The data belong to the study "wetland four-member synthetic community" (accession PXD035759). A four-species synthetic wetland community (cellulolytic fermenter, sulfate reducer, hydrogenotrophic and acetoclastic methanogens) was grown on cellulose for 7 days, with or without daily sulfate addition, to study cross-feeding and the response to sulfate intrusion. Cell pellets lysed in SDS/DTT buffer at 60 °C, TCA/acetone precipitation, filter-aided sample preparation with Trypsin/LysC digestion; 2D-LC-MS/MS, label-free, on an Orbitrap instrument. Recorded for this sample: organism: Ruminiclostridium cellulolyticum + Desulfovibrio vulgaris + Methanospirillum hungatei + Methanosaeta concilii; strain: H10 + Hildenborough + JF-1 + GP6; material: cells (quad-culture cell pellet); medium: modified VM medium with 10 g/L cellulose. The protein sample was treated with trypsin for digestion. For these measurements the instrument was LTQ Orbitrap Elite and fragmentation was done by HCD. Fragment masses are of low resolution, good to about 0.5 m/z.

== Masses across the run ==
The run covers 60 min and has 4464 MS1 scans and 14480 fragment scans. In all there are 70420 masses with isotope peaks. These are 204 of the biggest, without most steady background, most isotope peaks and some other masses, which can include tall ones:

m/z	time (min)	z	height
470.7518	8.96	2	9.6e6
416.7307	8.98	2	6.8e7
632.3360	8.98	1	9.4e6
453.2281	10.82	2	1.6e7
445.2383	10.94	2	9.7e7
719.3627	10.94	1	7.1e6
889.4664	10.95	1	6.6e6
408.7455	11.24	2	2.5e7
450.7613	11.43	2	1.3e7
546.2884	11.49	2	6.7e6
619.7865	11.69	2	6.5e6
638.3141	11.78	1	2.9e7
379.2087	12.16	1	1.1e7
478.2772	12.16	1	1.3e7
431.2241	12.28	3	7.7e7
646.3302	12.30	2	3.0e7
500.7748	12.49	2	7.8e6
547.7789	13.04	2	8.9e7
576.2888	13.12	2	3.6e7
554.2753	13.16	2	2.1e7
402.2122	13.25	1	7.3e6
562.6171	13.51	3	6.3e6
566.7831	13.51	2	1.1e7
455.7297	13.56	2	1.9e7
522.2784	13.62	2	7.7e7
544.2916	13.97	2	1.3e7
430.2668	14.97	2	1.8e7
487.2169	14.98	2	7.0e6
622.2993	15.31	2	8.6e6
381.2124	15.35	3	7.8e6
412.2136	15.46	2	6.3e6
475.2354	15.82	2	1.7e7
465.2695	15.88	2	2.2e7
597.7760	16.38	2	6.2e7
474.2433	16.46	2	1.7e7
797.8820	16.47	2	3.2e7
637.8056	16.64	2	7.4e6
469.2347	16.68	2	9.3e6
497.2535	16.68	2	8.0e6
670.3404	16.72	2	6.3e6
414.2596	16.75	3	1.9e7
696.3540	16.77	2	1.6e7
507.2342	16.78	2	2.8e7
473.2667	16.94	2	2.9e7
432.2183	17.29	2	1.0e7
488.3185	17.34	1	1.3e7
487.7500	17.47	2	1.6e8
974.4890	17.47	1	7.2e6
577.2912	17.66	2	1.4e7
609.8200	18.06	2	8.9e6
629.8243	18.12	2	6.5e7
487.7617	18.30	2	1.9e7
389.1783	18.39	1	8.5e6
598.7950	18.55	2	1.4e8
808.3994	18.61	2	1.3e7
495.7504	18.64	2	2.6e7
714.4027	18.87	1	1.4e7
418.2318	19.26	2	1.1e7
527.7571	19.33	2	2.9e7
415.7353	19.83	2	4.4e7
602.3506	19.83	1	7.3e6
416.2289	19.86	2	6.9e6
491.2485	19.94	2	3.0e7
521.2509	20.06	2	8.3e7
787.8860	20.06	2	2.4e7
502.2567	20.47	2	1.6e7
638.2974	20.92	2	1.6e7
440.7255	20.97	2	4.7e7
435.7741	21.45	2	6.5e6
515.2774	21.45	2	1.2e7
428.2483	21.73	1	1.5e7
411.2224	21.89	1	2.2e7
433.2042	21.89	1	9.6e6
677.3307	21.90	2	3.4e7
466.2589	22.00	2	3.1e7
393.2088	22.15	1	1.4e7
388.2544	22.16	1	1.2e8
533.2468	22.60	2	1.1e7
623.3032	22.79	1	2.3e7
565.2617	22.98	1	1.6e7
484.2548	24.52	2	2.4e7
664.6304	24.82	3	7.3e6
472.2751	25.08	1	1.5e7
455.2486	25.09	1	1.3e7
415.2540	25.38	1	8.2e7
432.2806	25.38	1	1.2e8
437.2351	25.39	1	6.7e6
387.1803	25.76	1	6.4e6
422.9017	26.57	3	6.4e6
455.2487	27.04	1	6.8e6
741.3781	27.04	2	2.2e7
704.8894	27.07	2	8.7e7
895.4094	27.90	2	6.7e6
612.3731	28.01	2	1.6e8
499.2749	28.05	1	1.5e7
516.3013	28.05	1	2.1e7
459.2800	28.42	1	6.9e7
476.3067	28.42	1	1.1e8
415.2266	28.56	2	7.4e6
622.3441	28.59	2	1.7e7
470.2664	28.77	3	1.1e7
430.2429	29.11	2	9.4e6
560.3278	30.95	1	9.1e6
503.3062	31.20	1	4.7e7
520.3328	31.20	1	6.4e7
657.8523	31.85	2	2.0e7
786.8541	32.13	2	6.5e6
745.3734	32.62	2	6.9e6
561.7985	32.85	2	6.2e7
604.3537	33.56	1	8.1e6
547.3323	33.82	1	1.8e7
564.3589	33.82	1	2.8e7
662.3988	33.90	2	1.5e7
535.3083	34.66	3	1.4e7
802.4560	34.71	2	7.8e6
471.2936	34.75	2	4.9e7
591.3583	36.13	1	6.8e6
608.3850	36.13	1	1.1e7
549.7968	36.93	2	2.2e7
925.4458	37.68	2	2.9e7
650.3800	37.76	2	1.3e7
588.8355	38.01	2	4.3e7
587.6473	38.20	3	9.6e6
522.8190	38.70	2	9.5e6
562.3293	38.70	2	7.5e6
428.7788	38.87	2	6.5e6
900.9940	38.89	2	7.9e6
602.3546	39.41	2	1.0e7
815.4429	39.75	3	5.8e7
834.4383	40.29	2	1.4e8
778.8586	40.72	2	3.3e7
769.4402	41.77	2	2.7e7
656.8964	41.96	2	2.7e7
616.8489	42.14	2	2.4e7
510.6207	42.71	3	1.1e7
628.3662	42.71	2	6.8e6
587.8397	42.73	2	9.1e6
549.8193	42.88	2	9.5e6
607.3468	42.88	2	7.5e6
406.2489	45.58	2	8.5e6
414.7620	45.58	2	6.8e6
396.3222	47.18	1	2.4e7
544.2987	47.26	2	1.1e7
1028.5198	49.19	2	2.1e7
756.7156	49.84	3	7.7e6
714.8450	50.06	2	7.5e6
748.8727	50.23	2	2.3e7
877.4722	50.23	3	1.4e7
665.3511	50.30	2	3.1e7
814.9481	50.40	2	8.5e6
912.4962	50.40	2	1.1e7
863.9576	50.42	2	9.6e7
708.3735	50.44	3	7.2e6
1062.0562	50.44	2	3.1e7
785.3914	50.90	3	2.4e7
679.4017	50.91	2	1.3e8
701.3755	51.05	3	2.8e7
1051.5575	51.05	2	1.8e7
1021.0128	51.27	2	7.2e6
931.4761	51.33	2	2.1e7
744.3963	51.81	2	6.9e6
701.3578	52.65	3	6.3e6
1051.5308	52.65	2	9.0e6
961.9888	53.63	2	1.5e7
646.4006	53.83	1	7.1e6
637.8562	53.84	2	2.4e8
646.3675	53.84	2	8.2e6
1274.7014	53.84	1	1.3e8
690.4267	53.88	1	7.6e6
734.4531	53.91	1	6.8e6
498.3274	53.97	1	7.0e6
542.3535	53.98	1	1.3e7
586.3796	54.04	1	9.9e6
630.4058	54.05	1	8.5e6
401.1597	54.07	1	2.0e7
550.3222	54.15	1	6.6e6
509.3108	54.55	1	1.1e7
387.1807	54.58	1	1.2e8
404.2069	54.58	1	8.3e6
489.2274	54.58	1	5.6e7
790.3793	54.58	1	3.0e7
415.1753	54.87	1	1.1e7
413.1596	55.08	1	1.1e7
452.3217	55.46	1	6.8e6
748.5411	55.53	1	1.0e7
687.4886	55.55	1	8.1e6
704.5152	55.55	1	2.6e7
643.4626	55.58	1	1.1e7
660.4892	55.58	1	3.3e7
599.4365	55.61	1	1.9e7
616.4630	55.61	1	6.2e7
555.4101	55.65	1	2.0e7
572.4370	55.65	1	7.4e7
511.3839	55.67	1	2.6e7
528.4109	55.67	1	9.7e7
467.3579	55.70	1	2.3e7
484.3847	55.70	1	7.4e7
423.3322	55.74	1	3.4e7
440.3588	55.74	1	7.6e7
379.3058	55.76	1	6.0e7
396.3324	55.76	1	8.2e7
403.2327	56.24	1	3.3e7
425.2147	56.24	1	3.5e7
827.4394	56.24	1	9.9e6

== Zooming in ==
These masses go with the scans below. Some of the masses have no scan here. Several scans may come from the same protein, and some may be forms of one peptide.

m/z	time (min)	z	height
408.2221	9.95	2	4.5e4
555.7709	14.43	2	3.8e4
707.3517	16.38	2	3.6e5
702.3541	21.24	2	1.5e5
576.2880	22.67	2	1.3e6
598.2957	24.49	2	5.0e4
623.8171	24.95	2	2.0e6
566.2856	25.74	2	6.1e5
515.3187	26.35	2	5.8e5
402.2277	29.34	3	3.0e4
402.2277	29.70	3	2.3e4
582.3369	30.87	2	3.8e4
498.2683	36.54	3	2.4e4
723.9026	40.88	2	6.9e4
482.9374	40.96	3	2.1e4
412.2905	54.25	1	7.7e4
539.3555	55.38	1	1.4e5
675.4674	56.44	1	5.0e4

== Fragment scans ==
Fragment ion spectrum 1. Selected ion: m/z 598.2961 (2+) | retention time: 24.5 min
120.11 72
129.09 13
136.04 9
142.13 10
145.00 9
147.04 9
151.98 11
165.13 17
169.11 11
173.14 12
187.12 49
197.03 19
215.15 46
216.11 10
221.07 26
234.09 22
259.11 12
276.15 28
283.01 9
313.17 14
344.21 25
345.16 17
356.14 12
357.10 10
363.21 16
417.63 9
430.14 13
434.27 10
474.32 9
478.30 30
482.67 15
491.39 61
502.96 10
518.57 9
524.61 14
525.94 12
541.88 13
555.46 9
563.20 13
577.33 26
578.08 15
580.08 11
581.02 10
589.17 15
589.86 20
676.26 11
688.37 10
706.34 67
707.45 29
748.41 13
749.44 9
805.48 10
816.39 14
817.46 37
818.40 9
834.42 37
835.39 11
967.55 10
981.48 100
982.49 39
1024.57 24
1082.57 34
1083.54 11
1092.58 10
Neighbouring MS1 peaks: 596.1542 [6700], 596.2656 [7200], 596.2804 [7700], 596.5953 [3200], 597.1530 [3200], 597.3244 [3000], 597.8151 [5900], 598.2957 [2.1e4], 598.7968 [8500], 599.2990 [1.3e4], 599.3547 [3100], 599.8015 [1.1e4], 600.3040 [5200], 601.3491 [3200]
Candidate: LTFQEVDESK - firm, 99%
From: Protein translocase subunit SecD (secD, B8I6M6)
Explained peaks: immonium F (120.11), y1-18 (129.09), y1 (147.04), a2 (187.12), b2 (215.15), y2 (234.09), b3-18 (344.21), y3 (363.21), y4 (478.30), y8^2 (491.39), y9^2 (541.88), y5 (577.33), prec-18^2 (589.17), y6-18 (688.37), y6 (706.34), y6+i (707.45), a7 (805.48), b7-17 or y7-18 (816.39), y7 (834.42), y7+i (835.39), y8 (981.48), y8+i (982.49), y9 (1082.57), y9+i (1083.54)

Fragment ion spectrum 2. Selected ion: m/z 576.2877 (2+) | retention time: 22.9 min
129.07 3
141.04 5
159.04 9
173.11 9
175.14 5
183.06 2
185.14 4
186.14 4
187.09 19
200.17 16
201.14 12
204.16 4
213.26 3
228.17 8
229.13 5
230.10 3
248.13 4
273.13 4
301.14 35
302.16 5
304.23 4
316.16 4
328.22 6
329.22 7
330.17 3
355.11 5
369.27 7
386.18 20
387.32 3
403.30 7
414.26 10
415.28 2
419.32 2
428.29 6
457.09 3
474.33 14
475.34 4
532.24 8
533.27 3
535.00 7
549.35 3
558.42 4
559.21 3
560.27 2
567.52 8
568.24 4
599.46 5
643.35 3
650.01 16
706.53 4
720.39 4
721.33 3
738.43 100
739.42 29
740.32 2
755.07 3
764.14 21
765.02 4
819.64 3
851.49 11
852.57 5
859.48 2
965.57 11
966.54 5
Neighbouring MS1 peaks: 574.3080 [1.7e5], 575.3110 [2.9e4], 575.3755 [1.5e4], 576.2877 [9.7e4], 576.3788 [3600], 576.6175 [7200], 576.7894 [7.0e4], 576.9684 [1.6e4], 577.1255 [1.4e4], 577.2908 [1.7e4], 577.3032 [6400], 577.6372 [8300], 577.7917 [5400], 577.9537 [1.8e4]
Candidate: GENIYTAVER - firm, 99%
From: 5'-Nucleotidase domain protein (Ccel_2519, B8I682)
Explained peaks: a2 (159.04), y1 (175.14), b2 (187.09), a3 (273.13), b3 (301.14), y2 (304.23), a4 or y3-17 (386.18), y3 (403.30), b4 (414.26), b4+i (415.28), y4 (474.33), y4+i (475.34), a5 (549.35), y5-17 (558.42), y6-18 (720.39), y6-18+i (721.33), y6 (738.43), y6+i (739.42), y7 (851.49), y7+i (852.57), y8 (965.57), y8+i (966.54)

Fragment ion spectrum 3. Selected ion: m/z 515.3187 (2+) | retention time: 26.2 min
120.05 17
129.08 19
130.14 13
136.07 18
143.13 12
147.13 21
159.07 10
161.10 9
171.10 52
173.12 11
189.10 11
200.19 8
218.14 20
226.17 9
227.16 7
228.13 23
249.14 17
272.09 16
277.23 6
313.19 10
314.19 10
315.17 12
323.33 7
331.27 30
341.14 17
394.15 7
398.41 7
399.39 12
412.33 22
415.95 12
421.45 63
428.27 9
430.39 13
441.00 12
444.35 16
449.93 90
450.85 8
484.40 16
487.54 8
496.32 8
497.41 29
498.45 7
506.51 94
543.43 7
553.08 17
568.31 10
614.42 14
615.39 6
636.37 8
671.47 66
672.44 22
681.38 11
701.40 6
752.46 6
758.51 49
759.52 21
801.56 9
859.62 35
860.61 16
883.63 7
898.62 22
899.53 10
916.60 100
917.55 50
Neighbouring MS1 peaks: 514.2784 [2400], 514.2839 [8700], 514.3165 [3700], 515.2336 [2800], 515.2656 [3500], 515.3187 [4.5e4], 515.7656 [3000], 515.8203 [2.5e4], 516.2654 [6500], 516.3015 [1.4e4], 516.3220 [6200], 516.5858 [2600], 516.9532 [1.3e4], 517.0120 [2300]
Candidate: IGTSGVAILAK - firm, 99%
From: Methylthioribose-1-phosphate isomerase (mtnA, B8I0S0)
Explained peaks: y1-18 (129.08), a2 (143.13), y1 (147.13), b2 (171.10), y2-18 (200.19), y2 (218.14), b3 (272.09), y3-18 (313.19), y3 (331.27), b4-18 (341.14), y9-18^2 (421.45), y9^2 (430.39), y4 (444.35), y10-18^2 (449.93), prec-18^2 (506.51), b7-18 (568.31), y6 (614.42), y6+i (615.39), y7 (671.47), y7+i (672.44), b8-18 (681.38), y8 (758.51), y8+i (759.52), y9 (859.62), y9+i (860.61), b10 (883.63), y10 (916.60), y10+i (917.55)

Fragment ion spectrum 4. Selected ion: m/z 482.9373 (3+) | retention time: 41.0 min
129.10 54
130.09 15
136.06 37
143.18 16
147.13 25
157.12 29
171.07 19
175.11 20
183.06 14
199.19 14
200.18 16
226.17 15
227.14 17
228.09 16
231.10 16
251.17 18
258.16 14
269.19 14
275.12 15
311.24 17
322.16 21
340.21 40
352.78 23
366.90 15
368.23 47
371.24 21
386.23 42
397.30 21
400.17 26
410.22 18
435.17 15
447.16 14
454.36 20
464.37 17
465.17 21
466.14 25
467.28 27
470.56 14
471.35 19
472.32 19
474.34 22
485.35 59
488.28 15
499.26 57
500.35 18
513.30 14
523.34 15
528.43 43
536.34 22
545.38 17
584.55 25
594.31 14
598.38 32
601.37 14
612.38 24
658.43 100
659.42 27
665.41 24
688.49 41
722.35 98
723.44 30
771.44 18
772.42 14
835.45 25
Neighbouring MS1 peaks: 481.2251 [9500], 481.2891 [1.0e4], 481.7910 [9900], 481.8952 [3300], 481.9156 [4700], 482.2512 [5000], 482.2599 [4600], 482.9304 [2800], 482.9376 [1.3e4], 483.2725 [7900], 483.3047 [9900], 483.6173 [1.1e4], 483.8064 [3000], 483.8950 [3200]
Candidate: IGASAVLIGETLM[Oxidation]R - firm, 99%
From: Indole-3-glycerol phosphate synthase (trpC, B8I0V0)
Explained peaks: y1-18 (157.12), b2 (171.07), y1 (175.11), y2 (322.16), b5 (400.17), y3 (435.17), a6 (471.35), b6 (499.26), b6+i (500.35), y4 (536.34), b7 (612.38), y5 (665.41), y6 (722.35), y6+i (723.44), y7 (835.45)

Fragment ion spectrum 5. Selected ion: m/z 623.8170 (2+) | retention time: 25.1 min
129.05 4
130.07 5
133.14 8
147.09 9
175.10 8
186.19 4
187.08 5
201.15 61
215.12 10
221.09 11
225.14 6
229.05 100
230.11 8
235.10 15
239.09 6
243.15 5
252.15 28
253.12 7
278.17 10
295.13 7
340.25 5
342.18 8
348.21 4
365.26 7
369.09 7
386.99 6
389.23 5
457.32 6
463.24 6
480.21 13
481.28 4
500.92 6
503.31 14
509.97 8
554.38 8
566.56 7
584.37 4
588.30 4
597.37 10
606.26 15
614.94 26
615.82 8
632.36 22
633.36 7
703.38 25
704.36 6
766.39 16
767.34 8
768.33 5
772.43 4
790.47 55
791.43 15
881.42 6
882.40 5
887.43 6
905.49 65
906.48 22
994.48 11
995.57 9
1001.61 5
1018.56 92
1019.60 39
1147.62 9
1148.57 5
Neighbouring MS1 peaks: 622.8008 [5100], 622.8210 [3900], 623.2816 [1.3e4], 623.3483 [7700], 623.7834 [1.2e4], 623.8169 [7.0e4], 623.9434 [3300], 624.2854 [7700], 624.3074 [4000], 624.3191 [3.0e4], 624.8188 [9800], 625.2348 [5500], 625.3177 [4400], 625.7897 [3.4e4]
Candidate: VELDSAENTLR - firm, 99%
From: Efflux transporter, RND family, MFP subunit (Ccel_0468, B8I6F8)
Explained peaks: y1 (175.10), a2 (201.15), b2 (229.05), b3 (342.18), y3 (389.23), b4 (457.32), y4 (503.31), y9^2 (509.97), b6-18 (597.37), prec-18^2 (614.94), y5 (632.36), y5+i (633.36), y6 (703.38), y6+i (704.36), y7-18 (772.43), y7 (790.47), y7+i (791.43), y8-18 (887.43), y8 (905.49), y8+i (906.48), y9-17 (1001.61), y9 (1018.56), y9+i (1019.60), y10 (1147.62), y10+i (1148.57)

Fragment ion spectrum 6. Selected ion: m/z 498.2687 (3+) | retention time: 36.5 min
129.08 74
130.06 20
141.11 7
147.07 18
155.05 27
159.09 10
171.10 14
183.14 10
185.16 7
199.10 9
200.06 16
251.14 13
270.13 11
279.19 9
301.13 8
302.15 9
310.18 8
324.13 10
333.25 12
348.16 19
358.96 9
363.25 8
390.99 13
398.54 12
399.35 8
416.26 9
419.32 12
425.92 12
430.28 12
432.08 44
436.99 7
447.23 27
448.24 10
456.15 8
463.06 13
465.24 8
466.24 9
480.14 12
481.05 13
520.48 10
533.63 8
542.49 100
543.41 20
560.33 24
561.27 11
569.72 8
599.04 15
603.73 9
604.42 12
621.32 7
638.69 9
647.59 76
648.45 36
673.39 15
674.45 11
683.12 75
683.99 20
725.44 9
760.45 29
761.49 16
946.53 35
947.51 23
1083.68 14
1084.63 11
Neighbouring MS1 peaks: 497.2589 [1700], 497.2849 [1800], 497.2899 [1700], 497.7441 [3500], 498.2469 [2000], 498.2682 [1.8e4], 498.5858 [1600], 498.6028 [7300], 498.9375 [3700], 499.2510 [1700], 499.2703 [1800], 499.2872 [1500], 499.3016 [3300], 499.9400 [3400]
Candidate: GAAPIHWSIINGEK - firm, 99%
From: Methionyl-tRNA formyltransferase (fmt, B8I255)
Explained peaks: b2 (129.08), y1 (147.07), immonium W (159.09), b3 (200.06), b4-18 (279.19), y3 (333.25), y11^3 (432.08), y4 (447.23), y4+i (448.24), y9^2 (542.49), y5 (560.33), y5+i (561.27), y10^2 (599.04), y11^2 (647.59), y6 (673.39), y12^2 (683.12), y7 (760.45), y7+i (761.49), y8 (946.53), y8+i (947.51), y9 (1083.68), y9+i (1084.63)

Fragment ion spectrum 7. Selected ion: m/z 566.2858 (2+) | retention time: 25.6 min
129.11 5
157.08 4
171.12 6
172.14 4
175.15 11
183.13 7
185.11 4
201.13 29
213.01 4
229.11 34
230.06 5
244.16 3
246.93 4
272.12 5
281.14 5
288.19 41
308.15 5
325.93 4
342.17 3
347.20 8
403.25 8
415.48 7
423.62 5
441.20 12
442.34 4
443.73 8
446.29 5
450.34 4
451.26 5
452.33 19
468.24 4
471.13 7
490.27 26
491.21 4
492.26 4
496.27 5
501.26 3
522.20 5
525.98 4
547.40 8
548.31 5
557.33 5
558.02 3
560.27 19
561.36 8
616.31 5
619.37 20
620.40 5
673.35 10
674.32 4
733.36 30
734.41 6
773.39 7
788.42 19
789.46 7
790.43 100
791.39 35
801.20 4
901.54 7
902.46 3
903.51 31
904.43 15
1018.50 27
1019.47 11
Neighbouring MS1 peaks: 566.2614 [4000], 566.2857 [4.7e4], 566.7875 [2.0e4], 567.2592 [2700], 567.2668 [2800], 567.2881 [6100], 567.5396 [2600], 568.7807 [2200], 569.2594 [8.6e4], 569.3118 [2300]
Candidate: LDIGNESDLR - firm, 99%
From: PSP1 domain protein (Ccel_0160, B8I4J4)
Explained peaks: y1-18 (157.08), y1 (175.15), a2 (201.13), b2 (229.11), y2 (288.19), b3 (342.17), y3 (403.25), y8^2 (452.33), y4 (490.27), y4+i (491.21), b5-17 (496.27), prec-18^2 (557.33), y5 (619.37), y5+i (620.40), y6 (733.36), y6+i (734.41), y7-17 (773.39), y7 (790.43), y7+i (791.39), y8 (903.51), y8+i (904.43), y9 (1018.50), y9+i (1019.47)

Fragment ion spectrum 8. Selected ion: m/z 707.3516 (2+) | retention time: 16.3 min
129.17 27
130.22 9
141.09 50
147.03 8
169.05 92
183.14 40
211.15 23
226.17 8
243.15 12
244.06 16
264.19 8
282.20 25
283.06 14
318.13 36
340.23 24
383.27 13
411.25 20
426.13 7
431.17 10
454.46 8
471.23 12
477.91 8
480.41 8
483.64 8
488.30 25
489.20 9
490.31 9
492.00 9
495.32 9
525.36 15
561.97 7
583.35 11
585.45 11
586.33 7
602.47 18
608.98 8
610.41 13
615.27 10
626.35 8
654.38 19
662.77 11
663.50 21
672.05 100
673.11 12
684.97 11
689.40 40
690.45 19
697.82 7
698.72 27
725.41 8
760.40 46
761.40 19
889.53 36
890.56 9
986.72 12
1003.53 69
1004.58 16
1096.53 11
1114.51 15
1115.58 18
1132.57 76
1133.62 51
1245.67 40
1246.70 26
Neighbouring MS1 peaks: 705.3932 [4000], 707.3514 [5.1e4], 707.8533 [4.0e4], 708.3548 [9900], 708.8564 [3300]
Candidate: APIENEASNGLGNK - firm, 99%
From: Peptidyl-prolyl cis-trans isomerase (ppiB-2, Q72AW7, Nitratidesulfovibrio vulgaris)
Explained peaks: y1-18 (129.17), a2 (141.09), y1 (147.03), b2 (169.05), y2-18 (243.15), b3-18 (264.19), b3 (282.20), y3 (318.13), a4 (383.27), b4 (411.25), y4 (431.17), y5-17 (471.23), y5 (488.30), y5+i (489.20), b5 (525.36), y6 (602.47), a6 (626.35), b6 (654.38), y13^2 (672.05), y7 (689.40), y7+i (690.45), b7 (725.41), y8 (760.40), y8+i (761.40), y9 (889.53), y9+i (890.56), y10 (1003.53), y10+i (1004.58), b11 (1096.53), y11-18 (1114.51), y11 (1132.57), y11+i (1133.62), y12 (1245.67), y12+i (1246.70)

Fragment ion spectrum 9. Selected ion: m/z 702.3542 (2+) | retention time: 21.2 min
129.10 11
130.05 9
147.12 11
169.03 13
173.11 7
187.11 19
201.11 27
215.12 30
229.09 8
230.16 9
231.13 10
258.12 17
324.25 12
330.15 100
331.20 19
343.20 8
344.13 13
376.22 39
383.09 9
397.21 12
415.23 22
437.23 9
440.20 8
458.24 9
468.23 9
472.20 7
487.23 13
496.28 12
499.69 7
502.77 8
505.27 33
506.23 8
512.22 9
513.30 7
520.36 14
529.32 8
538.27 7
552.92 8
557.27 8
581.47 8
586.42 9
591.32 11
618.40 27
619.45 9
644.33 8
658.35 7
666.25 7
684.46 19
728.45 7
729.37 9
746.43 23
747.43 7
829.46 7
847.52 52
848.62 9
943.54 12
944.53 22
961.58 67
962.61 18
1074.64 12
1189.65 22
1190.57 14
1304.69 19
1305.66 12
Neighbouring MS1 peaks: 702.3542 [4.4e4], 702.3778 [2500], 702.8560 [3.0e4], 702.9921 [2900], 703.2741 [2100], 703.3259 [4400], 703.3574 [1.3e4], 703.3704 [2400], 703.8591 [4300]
Candidate: VDDLNTQLETQK - firm, 99%
From: Efflux transporter, RND family, MFP subunit (Ccel_0468, B8I6F8)
Explained peaks: y1-18 (129.10), y1 (147.12), a2 (187.11), b2 (215.12), y2-17 (258.12), b3 (330.15), y3 (376.22), a4 (415.23), y8-18^2 (472.20), y4-18 (487.23), y4 (505.27), y4+i (506.23), a5 (529.32), b5 (557.27), y5 (618.40), y5+i (619.45), b6 (658.35), y6-18 (728.45), y6-17 (729.37), y6 (746.43), y6+i (747.43), y7-18 (829.46), y7 (847.52), y7+i (848.62), y8-18 (943.54), y8-17 (944.53), y8 (961.58), y8+i (962.61), y9 (1074.64), y10 (1189.65), y10+i (1190.57), y11 (1304.69), y11+i (1305.66)

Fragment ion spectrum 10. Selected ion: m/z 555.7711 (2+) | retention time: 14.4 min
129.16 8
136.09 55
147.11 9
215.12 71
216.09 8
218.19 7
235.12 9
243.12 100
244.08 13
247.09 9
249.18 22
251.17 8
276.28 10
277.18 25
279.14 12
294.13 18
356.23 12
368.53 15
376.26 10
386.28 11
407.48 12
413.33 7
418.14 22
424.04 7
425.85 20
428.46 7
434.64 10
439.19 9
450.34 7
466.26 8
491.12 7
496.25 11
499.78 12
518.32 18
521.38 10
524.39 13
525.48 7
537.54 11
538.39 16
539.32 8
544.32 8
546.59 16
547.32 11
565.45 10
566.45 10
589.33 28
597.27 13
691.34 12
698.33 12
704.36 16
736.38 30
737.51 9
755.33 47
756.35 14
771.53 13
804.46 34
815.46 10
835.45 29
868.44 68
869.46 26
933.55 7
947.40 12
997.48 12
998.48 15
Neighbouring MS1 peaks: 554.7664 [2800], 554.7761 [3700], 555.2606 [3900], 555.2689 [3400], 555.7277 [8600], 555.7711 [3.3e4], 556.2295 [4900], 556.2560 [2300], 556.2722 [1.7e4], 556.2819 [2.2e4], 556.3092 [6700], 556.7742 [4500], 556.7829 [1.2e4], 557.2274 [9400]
Candidate: IELGTTSDM[Oxidation]K - firm, 99%
From: Efflux transporter, RND family, MFP subunit (Ccel_0468, B8I6F8)
Explained peaks: y1-18 (129.16), y1 (147.11), a2 (215.12), b2 (243.12), y2 (294.13), b3 (356.23), b4 (413.33), y4 (496.25), y5 (597.27), y6 (698.33), y7 (755.33), y7+i (756.35), y8 (868.44), y8+i (869.46), y9 (997.48)

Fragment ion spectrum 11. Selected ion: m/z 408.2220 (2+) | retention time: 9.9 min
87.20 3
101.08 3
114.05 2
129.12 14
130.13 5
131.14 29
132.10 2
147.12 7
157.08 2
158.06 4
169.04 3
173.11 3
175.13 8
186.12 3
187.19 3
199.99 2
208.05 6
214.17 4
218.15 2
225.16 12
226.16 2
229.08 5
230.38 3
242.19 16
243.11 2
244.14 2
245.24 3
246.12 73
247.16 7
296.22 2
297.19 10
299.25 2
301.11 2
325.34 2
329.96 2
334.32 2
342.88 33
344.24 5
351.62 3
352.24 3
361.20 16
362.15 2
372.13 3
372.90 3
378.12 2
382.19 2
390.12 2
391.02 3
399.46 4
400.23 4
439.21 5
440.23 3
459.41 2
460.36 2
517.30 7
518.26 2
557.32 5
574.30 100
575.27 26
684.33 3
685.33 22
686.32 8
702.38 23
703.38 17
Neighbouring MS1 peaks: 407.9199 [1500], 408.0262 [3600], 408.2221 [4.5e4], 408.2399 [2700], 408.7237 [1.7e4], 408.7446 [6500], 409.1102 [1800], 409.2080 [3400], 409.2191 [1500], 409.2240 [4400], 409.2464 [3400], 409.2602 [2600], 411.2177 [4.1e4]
Candidate: IQGGVDAR - firm, 99%
From: Protein translocase subunit SecD (secD, B8I6M6)
Explained peaks: y1-18 (157.08), y1-17 (158.06), y1 (175.13), a2 (214.17), b2-17 (225.16), b2 (242.19), y2 (246.12), b3 (299.25), y7-18^2 (342.88), y3 (361.20), y3+i (362.15), y4 (460.36), y5 (517.30), y5+i (518.26), y6-17 (557.32), y6 (574.30), y6+i (575.27), y7-18 (684.33), y7-17 (685.33), y7-17+i (686.32), y7 (702.38)

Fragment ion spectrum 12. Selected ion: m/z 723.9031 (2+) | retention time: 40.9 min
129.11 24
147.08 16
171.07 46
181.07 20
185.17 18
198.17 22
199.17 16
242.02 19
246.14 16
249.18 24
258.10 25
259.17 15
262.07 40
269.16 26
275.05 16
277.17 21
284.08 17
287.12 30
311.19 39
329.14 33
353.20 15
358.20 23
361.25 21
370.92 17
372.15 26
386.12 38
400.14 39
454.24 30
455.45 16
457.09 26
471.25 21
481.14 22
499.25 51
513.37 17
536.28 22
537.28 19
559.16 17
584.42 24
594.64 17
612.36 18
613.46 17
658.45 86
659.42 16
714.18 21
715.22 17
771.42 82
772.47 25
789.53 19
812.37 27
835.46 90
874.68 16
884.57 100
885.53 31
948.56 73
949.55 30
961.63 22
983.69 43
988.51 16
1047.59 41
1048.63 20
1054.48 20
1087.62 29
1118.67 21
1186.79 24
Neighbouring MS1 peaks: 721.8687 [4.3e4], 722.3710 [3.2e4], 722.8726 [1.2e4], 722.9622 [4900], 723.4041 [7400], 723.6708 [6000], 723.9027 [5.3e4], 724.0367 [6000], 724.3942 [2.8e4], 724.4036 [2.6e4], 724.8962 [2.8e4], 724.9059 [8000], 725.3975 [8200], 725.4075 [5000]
Same neutral mass as scan 4, at another charge and at about the same time. Recurring here: that scan's b2, b5, b6, b7, y4 and y7.
Candidate: IGASAVLIGETLM[Oxidation]R - firm, 99%
From: Indole-3-glycerol phosphate synthase (trpC, B8I0V0)
Explained peaks: b2 (171.07), b3 (242.02), b4-18 (311.19), b4 (329.14), a5 (372.15), b5 (400.14), a6 (471.25), b6-18 (481.14), b6 (499.25), y4 (536.28), b7 (612.36), y7 (835.46), y8 (948.56), y8+i (949.55), y9 (1047.59), y9+i (1048.63), y10 (1118.67)

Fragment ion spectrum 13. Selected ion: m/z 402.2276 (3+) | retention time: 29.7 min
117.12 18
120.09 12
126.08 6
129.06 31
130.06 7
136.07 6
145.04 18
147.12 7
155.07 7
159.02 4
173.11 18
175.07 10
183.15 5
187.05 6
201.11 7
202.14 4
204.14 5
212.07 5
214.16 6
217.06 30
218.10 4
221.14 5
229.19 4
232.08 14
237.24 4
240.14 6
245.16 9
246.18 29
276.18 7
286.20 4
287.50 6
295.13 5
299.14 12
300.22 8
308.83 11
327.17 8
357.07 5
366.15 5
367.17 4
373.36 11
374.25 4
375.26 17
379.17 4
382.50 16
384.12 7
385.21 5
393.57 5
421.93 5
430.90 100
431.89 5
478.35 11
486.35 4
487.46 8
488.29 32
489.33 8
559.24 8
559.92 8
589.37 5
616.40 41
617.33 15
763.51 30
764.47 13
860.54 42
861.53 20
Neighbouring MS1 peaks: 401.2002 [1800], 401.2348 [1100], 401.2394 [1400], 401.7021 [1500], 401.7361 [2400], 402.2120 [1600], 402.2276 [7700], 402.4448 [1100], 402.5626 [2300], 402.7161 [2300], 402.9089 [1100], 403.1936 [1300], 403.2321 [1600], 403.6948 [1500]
Candidate: SGSLPFKLEAR - firm, 99%
From: Protein translocase subunit SecD (secD, B8I6M6)
Explained peaks: a2 (117.12), immonium F (120.09), b2 (145.04), b4^2 (173.11), y1 (175.07), a3 (204.14), b3-18 (214.16), y2-17 (229.19), b3 (232.08), y2 (246.18), b6-18^2 (286.20), b6^2 (295.13), y5^2 (308.83), b4-18 (327.17), y6-18^2 or y10^3 (373.36), y3 (375.26), y6^2 (382.50), y7^2 (430.90), y8-18^2 (478.35), y8^2 (487.46), y4 (488.29), y4+i (489.33), b6 (589.37), y5 (616.40), y5+i (617.33), y6 (763.51), y6+i (764.47), y7 (860.54), y7+i (861.53)

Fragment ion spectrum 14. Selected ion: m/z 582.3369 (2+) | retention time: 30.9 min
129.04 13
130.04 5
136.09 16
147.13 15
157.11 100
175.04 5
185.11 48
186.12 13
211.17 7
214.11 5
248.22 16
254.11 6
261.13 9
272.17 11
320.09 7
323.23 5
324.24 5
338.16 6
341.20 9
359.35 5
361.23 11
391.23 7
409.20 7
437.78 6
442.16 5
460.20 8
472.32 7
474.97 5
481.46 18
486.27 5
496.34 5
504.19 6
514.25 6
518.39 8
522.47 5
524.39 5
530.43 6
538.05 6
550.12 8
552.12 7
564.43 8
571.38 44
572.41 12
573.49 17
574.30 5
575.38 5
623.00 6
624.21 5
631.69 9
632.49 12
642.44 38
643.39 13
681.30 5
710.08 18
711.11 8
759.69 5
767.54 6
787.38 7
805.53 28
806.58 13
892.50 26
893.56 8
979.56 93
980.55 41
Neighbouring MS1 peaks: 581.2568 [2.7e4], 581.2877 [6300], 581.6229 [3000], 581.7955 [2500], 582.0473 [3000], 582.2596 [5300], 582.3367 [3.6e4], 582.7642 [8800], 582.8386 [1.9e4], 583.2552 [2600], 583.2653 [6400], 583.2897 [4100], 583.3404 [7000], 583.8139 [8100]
Candidate: ALSSYAPIITK - firm, 99%
From: Methionyl-tRNA formyltransferase (fmt, B8I255)
Explained peaks: y1-18 (129.04), immonium Y (136.09), y1 (147.13), a2 (157.11), b2 (185.11), y2 (248.22), b3-18 (254.11), b3 (272.17), b4-18 (341.20), b4 (359.35), y3 (361.23), y9-18^2 (481.46), b5-18 (504.19), y5 (571.38), y5+i (572.41), prec-18^2 (573.49), y6 (642.44), y6+i (643.39), y7 (805.53), y7+i (806.58), y8 (892.50), y8+i (893.56), y9 (979.56), y9+i (980.55)

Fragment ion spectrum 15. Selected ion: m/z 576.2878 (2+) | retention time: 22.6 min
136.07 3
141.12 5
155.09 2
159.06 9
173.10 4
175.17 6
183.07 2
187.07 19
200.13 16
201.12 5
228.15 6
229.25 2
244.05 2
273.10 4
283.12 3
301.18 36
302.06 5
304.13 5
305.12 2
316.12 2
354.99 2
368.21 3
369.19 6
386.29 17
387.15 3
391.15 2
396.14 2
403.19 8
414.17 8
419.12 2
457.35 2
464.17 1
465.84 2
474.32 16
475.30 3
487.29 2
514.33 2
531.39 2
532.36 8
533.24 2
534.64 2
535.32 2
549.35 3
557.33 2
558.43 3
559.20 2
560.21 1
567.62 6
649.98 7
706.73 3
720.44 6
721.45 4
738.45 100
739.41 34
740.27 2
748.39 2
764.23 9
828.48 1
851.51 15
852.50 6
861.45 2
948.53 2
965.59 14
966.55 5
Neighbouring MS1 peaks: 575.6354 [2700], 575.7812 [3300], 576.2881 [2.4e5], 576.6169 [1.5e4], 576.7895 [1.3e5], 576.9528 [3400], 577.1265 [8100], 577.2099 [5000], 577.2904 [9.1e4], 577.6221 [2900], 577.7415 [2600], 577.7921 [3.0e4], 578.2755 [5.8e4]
Same precursor as scan 2 and at about the same time. The peaks in common include that scan's b4, y1, y2, y3, y4, y6, y7 and y8.
Candidate: GENIYTAVER - firm, 99%
From: 5'-Nucleotidase domain protein (Ccel_2519, B8I682)
Explained peaks: immonium Y (136.07), a2 (159.06), y1 (175.17), b2 (187.07), a3 (273.10), b3-18 (283.12), b3 (301.18), y2 (304.13), a4 or y3-17 (386.29), y3 (403.19), b4 (414.17), y4 (474.32), y4+i (475.30), a5 (549.35), y5-17 (558.43), y6-18 (720.44), y6 (738.45), y6+i (739.41), y7 (851.51), y7+i (852.50), y8 (965.59), y8+i (966.55)

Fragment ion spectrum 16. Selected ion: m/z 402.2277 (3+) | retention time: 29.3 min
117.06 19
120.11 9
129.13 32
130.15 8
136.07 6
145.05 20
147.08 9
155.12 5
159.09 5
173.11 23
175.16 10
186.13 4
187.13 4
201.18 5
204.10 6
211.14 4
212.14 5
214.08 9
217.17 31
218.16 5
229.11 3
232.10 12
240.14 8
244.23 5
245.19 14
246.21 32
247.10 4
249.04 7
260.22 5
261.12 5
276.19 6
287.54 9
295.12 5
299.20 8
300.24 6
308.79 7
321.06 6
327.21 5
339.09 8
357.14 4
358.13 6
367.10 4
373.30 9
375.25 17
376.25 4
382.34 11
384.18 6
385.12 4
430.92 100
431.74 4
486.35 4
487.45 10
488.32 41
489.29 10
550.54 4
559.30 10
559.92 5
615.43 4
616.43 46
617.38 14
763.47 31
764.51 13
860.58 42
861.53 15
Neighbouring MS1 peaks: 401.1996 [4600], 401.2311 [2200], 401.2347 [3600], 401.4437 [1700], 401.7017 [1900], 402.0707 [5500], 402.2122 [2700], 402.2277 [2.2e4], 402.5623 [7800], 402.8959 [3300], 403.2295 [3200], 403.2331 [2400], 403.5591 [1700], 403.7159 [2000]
Same precursor as scan 13 and at about the same time. Shared peaks include that scan's y4, y5, y5^2, y6, y6^2, y7, y7^2 and y8^2.
Candidate: SGSLPFKLEAR - firm, 99%
From: Protein translocase subunit SecD (secD, B8I6M6)
Explained peaks: a2 (117.06), immonium F (120.11), b2 (145.05), b4^2 (173.11), y1 (175.16), a3 (204.10), b3-18 (214.08), b3 (232.10), y2 (246.21), y7^3 (287.54), y5^2 (308.79), b4-18 (327.21), y6-18^2 or y10^3 (373.30), y3 (375.25), y3+i (376.25), y6^2 (382.34), y7^2 (430.92), y8^2 (487.45), y4 (488.32), y4+i (489.29), y10^2 (559.30), y5 (616.43), y5+i (617.38), y6 (763.47), y6+i (764.51), y7 (860.58), y7+i (861.53)

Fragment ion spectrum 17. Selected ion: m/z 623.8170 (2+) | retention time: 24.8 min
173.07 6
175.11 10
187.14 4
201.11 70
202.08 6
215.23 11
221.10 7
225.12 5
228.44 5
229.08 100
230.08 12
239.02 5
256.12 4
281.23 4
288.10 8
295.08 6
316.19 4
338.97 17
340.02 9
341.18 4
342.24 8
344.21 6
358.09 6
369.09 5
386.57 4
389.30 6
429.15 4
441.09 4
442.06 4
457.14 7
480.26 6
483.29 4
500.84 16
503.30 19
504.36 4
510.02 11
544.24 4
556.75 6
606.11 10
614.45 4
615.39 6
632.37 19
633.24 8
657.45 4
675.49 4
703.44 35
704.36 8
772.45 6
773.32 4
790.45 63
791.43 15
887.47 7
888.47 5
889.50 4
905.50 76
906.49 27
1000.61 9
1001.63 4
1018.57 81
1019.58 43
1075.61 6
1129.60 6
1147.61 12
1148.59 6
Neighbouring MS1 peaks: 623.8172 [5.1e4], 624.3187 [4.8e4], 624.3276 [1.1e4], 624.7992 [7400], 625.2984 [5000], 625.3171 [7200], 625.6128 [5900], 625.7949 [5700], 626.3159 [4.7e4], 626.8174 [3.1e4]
The same precursor as scan 5 and at about the same time. The peaks in common include that scan's y4, y5, y6, y7, y8, y9, y9^2 and y10.
Candidate: VELDSAENTLR - firm, 99%
From: Efflux transporter, RND family, MFP subunit (Ccel_0468, B8I6F8)
Explained peaks: y1 (175.11), a2 (201.11), b2 (229.08), y2 (288.10), b3 (342.24), y3 (389.30), b4 (457.14), y9-18^2 (500.84), y4 (503.30), y4+i (504.36), y9^2 (510.02), b5 (544.24), y5-18 (614.45), y5 (632.37), y5+i (633.24), y6 (703.44), y6+i (704.36), y7-18 (772.45), y7 (790.45), y7+i (791.43), y8-18 (887.47), y8 (905.50), y8+i (906.49), y9-18 (1000.61), y9-18+i (1001.63), y9 (1018.57), y9+i (1019.58), y10-18 (1129.60), y10 (1147.61), y10+i (1148.59)

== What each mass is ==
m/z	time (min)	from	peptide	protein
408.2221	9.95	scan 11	IQGGVDAR	secD
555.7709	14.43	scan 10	IELGTTSDM[Oxidation]K	Efflux transporter, RND family, MFP subunit (B8I6F8)
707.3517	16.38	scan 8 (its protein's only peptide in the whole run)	APIENEASNGLGNK	ppiB-2 (rests on one peptide)
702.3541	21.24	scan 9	VDDLNTQLETQK	Efflux transporter, RND family, MFP subunit (B8I6F8)
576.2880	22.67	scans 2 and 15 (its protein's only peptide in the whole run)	GENIYTAVER	5'-Nucleotidase domain protein (B8I682) (rests on one peptide)
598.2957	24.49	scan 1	LTFQEVDESK	secD
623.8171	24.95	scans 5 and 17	VELDSAENTLR	Efflux transporter, RND family, MFP subunit (B8I6F8)
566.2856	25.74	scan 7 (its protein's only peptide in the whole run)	LDIGNESDLR	PSP1 domain protein (B8I4J4) (rests on one peptide)
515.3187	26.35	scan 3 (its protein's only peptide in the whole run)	IGTSGVAILAK	mtnA (rests on one peptide)
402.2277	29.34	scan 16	SGSLPFKLEAR	secD
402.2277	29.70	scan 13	SGSLPFKLEAR	secD
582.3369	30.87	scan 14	ALSSYAPIITK	fmt
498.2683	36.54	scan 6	GAAPIHWSIINGEK	fmt
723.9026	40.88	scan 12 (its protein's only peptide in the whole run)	IGASAVLIGETLM[Oxidation]R	trpC (rests on one peptide)
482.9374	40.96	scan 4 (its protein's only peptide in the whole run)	IGASAVLIGETLM[Oxidation]R	trpC (rests on one peptide)
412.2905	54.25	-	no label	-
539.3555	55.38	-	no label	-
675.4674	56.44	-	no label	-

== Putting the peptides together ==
- Scans 1, 11, 13 and 16: 3 peptides of Protein translocase subunit SecD (secD, B8I6M6). These scans cover residues 45-52, 125-134 and 241-251 of its 441 residues.
- Scans 5, 9, 10 and 17: 3 peptides of Efflux transporter, RND family, MFP subunit (Ccel_0468, B8I6F8). These scans cover residues 96-107, 172-182 and 404-413 of its 445 residues.
- Scans 6 and 14: 2 peptides of Methionyl-tRNA formyltransferase (fmt, B8I255). These scans cover residues 116-129 and 196-206 of its 312 residues.